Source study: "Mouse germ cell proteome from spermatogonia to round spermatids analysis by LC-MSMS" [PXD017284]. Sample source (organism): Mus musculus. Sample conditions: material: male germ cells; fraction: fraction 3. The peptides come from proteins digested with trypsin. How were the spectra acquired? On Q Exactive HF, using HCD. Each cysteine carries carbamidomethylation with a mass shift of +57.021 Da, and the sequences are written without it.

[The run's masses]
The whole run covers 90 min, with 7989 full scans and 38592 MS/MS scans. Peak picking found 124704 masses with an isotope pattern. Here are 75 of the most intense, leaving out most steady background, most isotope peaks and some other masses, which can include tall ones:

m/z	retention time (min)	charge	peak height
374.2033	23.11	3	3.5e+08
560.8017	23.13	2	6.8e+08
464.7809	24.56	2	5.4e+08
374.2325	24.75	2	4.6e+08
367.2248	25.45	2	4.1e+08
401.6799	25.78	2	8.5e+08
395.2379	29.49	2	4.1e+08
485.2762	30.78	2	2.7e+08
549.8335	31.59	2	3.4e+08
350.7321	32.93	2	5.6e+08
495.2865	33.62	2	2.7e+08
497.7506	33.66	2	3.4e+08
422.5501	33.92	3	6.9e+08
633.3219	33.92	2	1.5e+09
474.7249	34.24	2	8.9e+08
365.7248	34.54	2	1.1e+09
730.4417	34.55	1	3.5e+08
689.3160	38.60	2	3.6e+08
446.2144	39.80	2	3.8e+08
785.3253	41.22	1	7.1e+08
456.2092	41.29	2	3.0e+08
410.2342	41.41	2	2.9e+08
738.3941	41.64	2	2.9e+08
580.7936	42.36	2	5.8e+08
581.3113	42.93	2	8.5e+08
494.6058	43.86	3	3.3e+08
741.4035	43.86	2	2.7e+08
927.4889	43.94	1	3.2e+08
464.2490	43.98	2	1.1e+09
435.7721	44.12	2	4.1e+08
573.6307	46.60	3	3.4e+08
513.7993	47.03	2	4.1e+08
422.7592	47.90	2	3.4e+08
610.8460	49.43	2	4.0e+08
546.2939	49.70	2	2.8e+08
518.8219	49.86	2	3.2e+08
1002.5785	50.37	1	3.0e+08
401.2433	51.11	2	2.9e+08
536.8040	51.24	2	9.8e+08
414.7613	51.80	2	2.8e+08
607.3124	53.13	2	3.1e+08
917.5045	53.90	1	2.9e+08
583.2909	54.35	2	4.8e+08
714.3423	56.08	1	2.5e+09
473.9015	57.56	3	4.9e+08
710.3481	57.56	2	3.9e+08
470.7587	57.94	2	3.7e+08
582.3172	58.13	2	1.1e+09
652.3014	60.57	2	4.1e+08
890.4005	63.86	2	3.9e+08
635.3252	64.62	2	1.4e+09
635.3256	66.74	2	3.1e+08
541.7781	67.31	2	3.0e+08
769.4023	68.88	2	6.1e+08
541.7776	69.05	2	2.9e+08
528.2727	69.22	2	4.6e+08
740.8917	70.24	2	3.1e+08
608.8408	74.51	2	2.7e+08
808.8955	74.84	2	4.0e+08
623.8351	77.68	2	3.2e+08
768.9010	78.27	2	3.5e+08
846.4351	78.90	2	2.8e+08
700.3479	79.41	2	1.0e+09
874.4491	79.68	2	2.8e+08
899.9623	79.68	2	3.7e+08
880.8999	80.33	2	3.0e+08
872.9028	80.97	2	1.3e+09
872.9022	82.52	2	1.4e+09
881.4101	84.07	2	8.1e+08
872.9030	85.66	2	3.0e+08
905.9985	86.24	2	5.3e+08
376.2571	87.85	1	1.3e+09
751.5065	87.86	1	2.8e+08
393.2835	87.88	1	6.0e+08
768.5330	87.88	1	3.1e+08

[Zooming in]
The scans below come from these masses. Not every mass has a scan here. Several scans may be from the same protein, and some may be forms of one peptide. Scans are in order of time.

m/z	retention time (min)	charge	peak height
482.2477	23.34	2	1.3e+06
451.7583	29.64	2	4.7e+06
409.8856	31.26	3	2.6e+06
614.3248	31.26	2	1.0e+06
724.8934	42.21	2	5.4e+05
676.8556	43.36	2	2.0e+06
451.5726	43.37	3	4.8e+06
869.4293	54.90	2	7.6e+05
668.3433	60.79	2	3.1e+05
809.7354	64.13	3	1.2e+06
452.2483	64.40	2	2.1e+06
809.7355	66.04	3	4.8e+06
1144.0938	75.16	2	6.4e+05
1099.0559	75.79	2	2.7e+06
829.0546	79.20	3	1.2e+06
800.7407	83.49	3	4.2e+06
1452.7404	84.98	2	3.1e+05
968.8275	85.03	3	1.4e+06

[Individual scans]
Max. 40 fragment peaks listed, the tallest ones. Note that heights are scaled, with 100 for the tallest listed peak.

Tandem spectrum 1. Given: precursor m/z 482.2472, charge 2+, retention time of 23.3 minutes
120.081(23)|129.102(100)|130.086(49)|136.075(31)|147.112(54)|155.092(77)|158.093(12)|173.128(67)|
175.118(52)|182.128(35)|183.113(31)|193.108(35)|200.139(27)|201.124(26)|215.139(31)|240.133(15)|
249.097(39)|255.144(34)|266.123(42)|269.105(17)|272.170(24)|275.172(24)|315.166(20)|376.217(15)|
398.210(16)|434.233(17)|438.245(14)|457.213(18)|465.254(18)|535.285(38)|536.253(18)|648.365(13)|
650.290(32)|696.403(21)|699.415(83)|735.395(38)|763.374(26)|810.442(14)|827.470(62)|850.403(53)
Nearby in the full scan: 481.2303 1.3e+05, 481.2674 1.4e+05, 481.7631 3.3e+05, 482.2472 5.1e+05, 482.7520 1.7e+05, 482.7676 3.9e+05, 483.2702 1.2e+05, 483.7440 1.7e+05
Possible peptides:
* ISLNCTQK (prob. 99%)
Fragment matches:
129.102	y1-H2O
130.086	y1-NH3
147.112	y1
173.128	a2
183.113	b2-H2O
201.124	b2
275.172	y2
315.166	int(SLN)
376.217	y3
536.253	y4
650.290	y5
763.374	y6
850.403	y7

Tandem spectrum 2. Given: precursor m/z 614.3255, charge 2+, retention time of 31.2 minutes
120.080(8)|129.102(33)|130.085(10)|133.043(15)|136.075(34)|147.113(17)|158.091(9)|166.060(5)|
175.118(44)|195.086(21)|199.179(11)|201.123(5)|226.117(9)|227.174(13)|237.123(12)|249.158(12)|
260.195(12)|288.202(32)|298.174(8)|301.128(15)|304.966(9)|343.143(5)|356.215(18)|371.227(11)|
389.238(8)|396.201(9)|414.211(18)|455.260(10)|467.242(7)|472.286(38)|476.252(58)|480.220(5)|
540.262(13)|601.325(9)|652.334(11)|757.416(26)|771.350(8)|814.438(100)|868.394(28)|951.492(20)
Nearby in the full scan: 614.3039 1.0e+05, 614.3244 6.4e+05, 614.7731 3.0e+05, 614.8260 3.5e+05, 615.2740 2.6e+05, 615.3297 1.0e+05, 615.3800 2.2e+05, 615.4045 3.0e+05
Possible peptides:
* IYHGGVEPSLR (prob. 99%)
Fragment matches:
136.075	immonium Y
158.091	y1-NH3
175.118	y1
195.086	int(HG)
201.123	int(SL)
249.158	a2
288.202	y2
298.174	int(PSL)
301.128	int(YH)
396.201	b3-H2O
414.211	b3
455.260	y4-NH3
467.242	y9-H2O(2+)
472.286	y4
476.252	y9(2+)
601.325	y5
757.416	y7
814.438	y8
951.492	y9

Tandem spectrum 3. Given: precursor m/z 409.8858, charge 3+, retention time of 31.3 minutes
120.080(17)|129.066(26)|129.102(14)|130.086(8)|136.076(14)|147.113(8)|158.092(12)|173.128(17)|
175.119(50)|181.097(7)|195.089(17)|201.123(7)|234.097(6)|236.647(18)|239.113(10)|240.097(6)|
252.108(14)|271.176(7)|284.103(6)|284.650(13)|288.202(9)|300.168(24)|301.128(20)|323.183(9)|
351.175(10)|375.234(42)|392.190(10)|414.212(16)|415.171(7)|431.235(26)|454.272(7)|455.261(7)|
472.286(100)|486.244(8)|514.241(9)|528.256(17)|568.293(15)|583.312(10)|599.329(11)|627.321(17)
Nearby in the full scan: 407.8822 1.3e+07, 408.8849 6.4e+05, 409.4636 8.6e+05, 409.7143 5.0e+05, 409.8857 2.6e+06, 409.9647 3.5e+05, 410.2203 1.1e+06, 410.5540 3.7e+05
The same neutral mass as scan 2, at another charge and at about the same time. Recurring here: scan 2's b3, y1, y2 and y4.
Possible peptides:
* IYHGGVEPSLR (prob. 99%)
Fragment matches:
136.076	immonium Y
158.092	y1-NH3
173.128	int(SL-CO)
175.119	y1
195.089	int(HG)
201.123	int(SL)
236.647	y4(2+)
252.108	int(HGG)
271.176	y2-NH3
288.202	y2
301.128	int(YH)
351.175	int(HGGV)
375.234	y3
414.212	b3
415.171	int(YHGG)
454.272	y4-H2O
455.261	y4-NH3
472.286	y4
528.256	b5
599.329	a6
627.321	b6

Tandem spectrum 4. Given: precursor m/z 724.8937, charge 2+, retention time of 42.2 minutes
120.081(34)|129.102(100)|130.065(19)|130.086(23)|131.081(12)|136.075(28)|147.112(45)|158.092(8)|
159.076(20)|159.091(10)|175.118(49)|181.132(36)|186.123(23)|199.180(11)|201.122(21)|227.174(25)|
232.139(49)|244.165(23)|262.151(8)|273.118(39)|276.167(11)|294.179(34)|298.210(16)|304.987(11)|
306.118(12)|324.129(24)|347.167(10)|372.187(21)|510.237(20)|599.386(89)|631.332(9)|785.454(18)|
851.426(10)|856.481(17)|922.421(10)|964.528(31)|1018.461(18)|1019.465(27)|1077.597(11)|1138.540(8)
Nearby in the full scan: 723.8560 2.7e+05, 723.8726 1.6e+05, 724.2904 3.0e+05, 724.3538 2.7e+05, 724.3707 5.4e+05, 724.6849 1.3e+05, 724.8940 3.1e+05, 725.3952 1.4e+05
Possible peptides:
* SANVLLDQHLNPK (prob. 99%)
Fragment matches:
129.102	y1-H2O
130.086	y1-NH3
131.081	a2
147.112	y1
159.076	b2
244.165	y2
273.118	b3
372.187	b4
851.426	y7
964.528	y8
1077.597	y9

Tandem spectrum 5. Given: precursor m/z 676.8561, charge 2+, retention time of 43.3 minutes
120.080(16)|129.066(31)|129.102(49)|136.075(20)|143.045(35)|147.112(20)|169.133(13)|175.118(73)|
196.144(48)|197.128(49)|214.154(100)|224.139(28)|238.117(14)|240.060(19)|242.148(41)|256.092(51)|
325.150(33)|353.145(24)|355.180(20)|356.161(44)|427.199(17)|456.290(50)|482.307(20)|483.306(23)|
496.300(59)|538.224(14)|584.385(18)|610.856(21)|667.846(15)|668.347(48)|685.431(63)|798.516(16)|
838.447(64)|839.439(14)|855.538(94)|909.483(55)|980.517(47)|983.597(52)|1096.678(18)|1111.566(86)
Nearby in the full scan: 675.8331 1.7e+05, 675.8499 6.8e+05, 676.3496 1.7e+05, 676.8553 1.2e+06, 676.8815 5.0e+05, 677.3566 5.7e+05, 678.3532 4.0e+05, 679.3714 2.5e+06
Possible peptides:
* QIMAAGLGDHLAR (prob. 99%)
Fragment matches:
129.066	int(AG)
175.118	y1
214.154	a2
224.139	b2-H2O
242.148	b2
355.180	b3-H2O
356.161	b3-NH3
427.199	b4-NH3
496.300	y4
667.846	p-H2O(2+)
668.347	y6
838.447	y8
909.483	y9
980.517	y10
1111.566	y11

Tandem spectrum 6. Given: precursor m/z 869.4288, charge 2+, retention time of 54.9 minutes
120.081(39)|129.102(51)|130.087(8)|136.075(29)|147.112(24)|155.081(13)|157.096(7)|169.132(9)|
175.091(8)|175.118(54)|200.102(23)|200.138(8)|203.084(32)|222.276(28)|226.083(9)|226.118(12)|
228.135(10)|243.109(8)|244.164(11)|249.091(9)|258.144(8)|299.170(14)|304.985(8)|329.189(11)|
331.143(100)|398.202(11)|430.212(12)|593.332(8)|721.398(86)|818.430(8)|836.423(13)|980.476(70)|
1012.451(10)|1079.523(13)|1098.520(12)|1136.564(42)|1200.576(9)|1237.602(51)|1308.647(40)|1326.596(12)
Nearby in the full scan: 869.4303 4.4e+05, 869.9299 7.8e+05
Possible peptides:
* MAQVATGVGSN[+0.9840]QITFGR (prob. 98%)
Fragment matches:
120.081	immonium F
129.102	int(GV-CO)
157.096	int(GV)
175.091	a2
175.118	y1
200.102	int(AQ)
200.138	int(QV-CO)
203.084	b2
228.135	int(QV)
258.144	int(TGV)
299.170	int(AQV)
331.143	b3
430.212	b4
593.332	y5
721.398	y6
836.423	y7
980.476	y9
1136.564	y11
1237.602	y12
1308.647	y13

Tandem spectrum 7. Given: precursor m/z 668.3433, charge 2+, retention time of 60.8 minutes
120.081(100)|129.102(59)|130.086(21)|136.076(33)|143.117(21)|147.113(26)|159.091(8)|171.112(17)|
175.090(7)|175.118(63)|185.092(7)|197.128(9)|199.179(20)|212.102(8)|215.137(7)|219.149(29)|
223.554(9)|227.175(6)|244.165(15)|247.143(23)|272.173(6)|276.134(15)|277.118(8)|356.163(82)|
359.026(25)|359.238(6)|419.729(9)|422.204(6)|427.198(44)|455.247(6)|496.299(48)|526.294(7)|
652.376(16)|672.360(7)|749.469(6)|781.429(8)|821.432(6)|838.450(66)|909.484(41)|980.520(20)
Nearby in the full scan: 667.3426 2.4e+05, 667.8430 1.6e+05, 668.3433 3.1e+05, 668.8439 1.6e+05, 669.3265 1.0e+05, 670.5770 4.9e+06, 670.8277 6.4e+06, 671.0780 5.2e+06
Relative to scan 5, this peptide measures about 17.03 Da lighter. The peaks in common include that scan's y1, y4, y8, y9 and y10.
Possible peptides:
* [-17.0265]-QIMAAGLGDHLAR (prob. 99%)
Fragment matches:
143.117	int(GL-CO)
171.112	int(GL)
175.118	y1
197.128	a2
356.163	b3
359.238	y3
419.729	y8(2+)
427.198	b4
455.247	y9(2+)
496.299	y4
781.429	y7
821.432	y8-NH3
838.450	y8
909.484	y9
980.520	y10

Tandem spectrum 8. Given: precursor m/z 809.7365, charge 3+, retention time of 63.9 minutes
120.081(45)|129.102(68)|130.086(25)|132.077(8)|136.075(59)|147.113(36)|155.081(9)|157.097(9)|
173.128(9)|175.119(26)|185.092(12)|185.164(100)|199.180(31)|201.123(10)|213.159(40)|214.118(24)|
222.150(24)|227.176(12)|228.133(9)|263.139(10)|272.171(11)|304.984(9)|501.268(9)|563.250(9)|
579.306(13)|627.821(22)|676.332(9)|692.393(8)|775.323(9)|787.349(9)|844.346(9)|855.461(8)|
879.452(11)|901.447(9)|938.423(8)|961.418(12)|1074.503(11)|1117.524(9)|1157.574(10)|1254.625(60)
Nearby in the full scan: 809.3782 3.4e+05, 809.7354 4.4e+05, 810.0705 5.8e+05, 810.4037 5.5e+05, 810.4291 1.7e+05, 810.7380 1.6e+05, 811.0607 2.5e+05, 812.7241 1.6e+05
Possible peptides:
* IVSSGN[+0.9840]GKNESVPSTNYLFDAVK (prob. 75%)
* IVSSGNGKN[+0.9840]ESVPSTNYLFDAVK (prob. 15%)
Fragment matches for the leading candidate:
120.081	immonium F
129.102	y1-H2O
130.086	y1-NH3
136.075	immonium Y
147.113	y1
157.097	int(PS-CO)
185.092	int(PS)
185.164	a2
213.159	b2
579.306	y5
627.821	y11(2+)
692.393	y6
855.461	y7
1074.503	b11
1157.574	y10
1254.625	y11

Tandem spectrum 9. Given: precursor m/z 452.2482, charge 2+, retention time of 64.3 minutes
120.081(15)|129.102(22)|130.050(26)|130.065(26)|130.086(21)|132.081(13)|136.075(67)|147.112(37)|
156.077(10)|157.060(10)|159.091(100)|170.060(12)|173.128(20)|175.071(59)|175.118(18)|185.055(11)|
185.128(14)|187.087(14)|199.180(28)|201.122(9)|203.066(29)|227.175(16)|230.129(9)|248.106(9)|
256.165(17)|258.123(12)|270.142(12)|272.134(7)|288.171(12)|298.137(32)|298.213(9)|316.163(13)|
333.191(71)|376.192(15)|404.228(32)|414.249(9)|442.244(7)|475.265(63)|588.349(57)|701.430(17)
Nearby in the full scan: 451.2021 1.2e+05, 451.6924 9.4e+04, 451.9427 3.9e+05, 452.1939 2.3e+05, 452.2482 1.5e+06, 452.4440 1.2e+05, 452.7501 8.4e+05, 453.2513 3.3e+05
Possible peptides:
* DSLLAAWK (prob. 99%)
Fragment matches:
129.102	y1-H2O
130.086	y1-NH3
147.112	y1
159.091	immonium W
173.128	int(SL-CO)
175.071	a2
185.055	b2-H2O
185.128	int(LA)
199.180	int(LL-CO)
201.122	int(SL)
203.066	b2
227.175	int(LL)
230.129	int(AW-CO)
256.165	int(LAA)
258.123	int(AW)
298.137	b3-H2O
298.213	int(LLA)
316.163	y2-NH3
333.191	y2
404.228	y3
442.244	int(LAAW)
475.265	y4
588.349	y5
701.430	y6

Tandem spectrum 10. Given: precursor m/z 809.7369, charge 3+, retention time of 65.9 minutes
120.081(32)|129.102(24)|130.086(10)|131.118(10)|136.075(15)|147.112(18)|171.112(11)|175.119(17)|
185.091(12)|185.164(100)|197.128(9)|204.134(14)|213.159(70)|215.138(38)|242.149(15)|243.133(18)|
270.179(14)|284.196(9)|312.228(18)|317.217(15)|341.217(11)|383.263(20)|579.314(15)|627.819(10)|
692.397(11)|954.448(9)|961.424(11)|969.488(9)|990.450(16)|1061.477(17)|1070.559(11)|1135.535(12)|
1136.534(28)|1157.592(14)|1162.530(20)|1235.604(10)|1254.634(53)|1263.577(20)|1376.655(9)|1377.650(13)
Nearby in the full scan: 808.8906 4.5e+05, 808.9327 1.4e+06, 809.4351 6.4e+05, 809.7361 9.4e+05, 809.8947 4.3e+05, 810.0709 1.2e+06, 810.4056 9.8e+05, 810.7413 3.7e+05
Possible peptides:
* IVSSGN[+0.9840]GKNESVPSTNYLFDAVK (prob. 60%)
* IVSSGNGKN[+0.9840]ESVPSTNYLFDAVK (prob. 15%)
Fragment matches for the leading candidate:
120.081	immonium F
129.102	y1-H2O
130.086	y1-NH3
136.075	immonium Y
147.112	y1
171.112	int(AV)
185.091	int(PS)
185.164	a2
197.128	int(VP)
213.159	b2
317.217	y3
579.314	y5
627.819	y11(2+)
692.397	y6
1070.559	y9
1157.592	y10
1254.634	y11

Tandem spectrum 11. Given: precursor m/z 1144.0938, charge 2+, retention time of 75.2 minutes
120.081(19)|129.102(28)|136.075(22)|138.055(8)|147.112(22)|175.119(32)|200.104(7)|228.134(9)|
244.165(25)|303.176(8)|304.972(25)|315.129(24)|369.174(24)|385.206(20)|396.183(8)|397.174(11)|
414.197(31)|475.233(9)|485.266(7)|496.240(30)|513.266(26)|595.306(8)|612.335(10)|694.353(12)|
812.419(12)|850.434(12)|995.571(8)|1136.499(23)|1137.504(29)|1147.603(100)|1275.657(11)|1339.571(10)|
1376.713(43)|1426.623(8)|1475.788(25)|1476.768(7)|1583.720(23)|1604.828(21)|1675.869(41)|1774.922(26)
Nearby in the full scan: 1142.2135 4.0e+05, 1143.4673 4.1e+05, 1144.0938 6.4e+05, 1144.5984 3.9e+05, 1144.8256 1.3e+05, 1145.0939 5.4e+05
Possible peptides:
* QADVVVAEVTQPSLGVGYELGR (prob. 99%)
Fragment matches:
136.075	immonium Y
175.119	y1
200.104	b2
315.129	b3
385.206	int(ADVV)
396.183	b4-H2O
397.174	b4-NH3
414.197	b4
496.240	b5-NH3
513.266	b5
595.306	b6-NH3
612.335	b6
694.353	y6
812.419	b8
850.434	y8
1147.603	y11
1275.657	y12
1376.713	y13
1475.788	y14
1476.768	b15-H2O
1604.828	y15
1675.869	y16
1774.922	y17

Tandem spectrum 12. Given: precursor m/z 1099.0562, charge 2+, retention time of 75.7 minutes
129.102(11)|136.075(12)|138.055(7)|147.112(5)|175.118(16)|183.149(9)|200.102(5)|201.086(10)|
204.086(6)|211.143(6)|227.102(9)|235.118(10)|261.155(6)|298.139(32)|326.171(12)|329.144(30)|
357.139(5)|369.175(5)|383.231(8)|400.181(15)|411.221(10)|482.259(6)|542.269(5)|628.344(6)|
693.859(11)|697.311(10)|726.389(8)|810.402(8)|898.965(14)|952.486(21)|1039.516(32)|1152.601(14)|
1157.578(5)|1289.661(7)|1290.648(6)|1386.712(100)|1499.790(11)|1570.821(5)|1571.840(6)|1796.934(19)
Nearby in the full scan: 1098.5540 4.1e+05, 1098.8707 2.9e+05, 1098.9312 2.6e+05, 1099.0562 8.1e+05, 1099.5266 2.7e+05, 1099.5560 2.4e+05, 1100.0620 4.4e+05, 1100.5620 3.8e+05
Possible peptides:
* AEQAPEALPHLSPEALGYFR as its M+1 isotope (prob. 99%)
Fragment matches:
136.075	immonium Y
175.118	y1
183.149	int(LP-CO)
200.102	int(QA)
201.086	b2
211.143	int(LP)
227.102	int(PE)
235.118	int(PH)
298.139	int(APE)
329.144	b3
369.175	int(APEA)
400.181	b4
411.221	int(PEAL)
542.269	y4
693.859	y12(2+)
697.311	b7
726.389	y6
810.402	b8
898.965	y16(2+)
952.486	y8
1039.516	y9
1152.601	y10
1289.661	y11
1386.712	y12
1499.790	y13
1570.821	y14
1796.934	y16

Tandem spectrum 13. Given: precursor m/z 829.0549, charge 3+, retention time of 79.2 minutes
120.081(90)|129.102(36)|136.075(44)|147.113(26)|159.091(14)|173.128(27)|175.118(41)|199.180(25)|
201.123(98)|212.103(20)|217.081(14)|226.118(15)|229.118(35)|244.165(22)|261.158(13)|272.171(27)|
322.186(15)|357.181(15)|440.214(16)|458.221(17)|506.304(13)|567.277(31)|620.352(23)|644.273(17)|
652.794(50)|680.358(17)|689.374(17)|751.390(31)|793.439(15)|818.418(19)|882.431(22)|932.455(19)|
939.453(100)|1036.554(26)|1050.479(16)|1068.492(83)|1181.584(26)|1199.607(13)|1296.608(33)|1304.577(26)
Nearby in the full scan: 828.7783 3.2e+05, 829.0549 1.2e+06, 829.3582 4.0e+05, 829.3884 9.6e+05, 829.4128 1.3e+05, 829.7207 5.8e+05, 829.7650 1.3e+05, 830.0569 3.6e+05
Possible peptides:
* RKEFQENQEDIEGMMNAIFR (prob. 99%)
Fragment matches:
120.081	immonium F
175.118	y1
201.123	int(DI-CO)
229.118	int(DI)
261.158	int(IF)
322.186	y2
458.221	b7-NH3(2+)
506.304	y4
620.352	y5
652.794	b10(2+)
689.374	b5
751.390	y6
818.418	b6
882.431	y7
932.455	b7
939.453	y8
1050.479	y9-H2O
1068.492	y9
1181.584	y10
1296.608	y11
1304.577	b10

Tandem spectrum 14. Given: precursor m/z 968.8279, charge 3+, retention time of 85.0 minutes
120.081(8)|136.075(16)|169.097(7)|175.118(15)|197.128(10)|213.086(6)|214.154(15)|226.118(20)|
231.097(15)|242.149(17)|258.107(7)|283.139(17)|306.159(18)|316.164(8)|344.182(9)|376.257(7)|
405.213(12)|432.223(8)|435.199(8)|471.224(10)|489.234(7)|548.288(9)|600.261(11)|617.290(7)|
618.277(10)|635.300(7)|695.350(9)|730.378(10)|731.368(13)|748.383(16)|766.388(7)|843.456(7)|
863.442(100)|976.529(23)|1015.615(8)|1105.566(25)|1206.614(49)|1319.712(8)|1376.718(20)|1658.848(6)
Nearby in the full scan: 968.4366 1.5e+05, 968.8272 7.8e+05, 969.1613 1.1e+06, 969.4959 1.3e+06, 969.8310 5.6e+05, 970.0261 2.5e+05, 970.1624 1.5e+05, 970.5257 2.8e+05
Possible peptides:
* QLYTELIQEQGPQGLTELPAFIEMR (prob. 99%)
Fragment matches:
120.081	immonium F
136.075	immonium Y
169.097	int(PA)
175.118	y1
213.086	int(TE-H2O)
214.154	a2
226.118	int(PQ)
231.097	int(TE)
242.149	b2
258.107	int(QE)
283.139	int(QGP)
306.159	y2
316.164	int(PAF)
344.182	int(TEL)
405.213	b3
432.223	y7(2+)
435.199	y3
489.234	b4-NH3
548.288	y4
617.290	b5-H2O
618.277	b5-NH3
635.300	b5
695.350	y5
730.378	b6-H2O
748.383	b6
766.388	y6
843.456	b7-H2O
863.442	y7
976.529	y8
1105.566	y9
1206.614	y10
1376.718	y12
1658.848	y15

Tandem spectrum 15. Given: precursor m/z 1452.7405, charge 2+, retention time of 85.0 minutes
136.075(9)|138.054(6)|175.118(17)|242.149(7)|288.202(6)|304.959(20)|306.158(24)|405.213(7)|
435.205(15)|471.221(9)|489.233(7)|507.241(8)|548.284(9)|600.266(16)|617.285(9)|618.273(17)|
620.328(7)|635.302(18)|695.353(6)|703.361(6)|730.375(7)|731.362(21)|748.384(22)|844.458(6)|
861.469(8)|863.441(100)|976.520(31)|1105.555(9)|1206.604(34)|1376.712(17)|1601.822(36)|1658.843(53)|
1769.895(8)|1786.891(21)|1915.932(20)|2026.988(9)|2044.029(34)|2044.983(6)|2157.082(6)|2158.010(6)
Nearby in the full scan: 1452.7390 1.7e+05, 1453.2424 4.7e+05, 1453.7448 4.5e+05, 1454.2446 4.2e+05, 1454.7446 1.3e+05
Same neutral mass as scan 14, in a different charge state and at about the same time. Recurring here: scan 14's y4, y5, y7, y8, y9, y10, y12 and y15.
Possible peptides:
* QLYTELIQEQGPQGLTELPAFIEMR (prob. 99%)
Fragment matches:
136.075	immonium Y
175.118	y1
242.149	b2
306.158	y2
405.213	b3
435.205	y3
489.233	b4-NH3
507.241	int(LYTE)
548.284	y4
617.285	b5-H2O
618.273	b5-NH3
635.302	b5
695.353	y5
730.375	b6-H2O
731.362	b6-NH3
748.384	b6
861.469	b7
863.441	y7
976.520	y8
1105.555	y9
1206.604	y10
1376.712	y12
1601.822	y14
1658.843	y15
1769.895	y16-NH3
1786.891	y16
1915.932	y17
2026.988	y18-NH3
2044.029	y18
2157.082	y19

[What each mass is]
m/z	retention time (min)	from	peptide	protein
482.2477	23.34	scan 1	ISLNCTQK	Nif3l1
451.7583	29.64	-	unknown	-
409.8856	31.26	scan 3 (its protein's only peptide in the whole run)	IYHGGVEPSLR	Tbc1d25 (rests on one peptide)
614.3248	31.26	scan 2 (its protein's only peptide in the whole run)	IYHGGVEPSLR	Tbc1d25 (rests on one peptide)
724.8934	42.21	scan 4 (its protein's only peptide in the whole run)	SANVLLDQHLNPK	Irak2 (rests on one peptide)
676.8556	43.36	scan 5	QIMAAGLGDHLAR	Dhx37
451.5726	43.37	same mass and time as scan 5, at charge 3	QIMAAGLGDHLAR	Dhx37
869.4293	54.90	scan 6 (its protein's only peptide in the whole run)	MAQVATGVGSN[+0.9840]QITFGR	Epn2 (rests on one peptide)
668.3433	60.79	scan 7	[-17.0265]-QIMAAGLGDHLAR	Dhx37
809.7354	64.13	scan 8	IVSSGN[+0.9840]GKNESVPSTNYLFDAVK (uncertain)	Stag3
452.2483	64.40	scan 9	DSLLAAWK	Dhx37
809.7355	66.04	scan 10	IVSSGN[+0.9840]GKNESVPSTNYLFDAVK (uncertain)	Stag3, if the peptide is right
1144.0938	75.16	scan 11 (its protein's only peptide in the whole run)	QADVVVAEVTQPSLGVGYELGR	Dnph1 (rests on one peptide)
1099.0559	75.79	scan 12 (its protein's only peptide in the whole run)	AEQAPEALPHLSPEALGYFR as its M+1 isotope	Nop9 (rests on one peptide)
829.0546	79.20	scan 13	RKEFQENQEDIEGMMNAIFR	Stag3
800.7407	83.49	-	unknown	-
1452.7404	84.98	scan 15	QLYTELIQEQGPQGLTELPAFIEMR	Stag3
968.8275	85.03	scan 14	QLYTELIQEQGPQGLTELPAFIEMR	Stag3

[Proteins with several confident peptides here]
- Scans 5, 7 and 9: 2 peptides of DEAH (Asp-Glu-Ala-His) box polypeptide 37 (Dhx37, Q6NZL1). These scans cover residues 920-932 and 1111-1118 of its 1150 residues.
- Scans 8, 13, 14 and 15: 3 peptides of Cohesin subunit SA-3 (Stag3, O70576). These scans cover residues 98-120, 302-321 and 948-972 of its 1240 residues. Scan 10 may belong here too.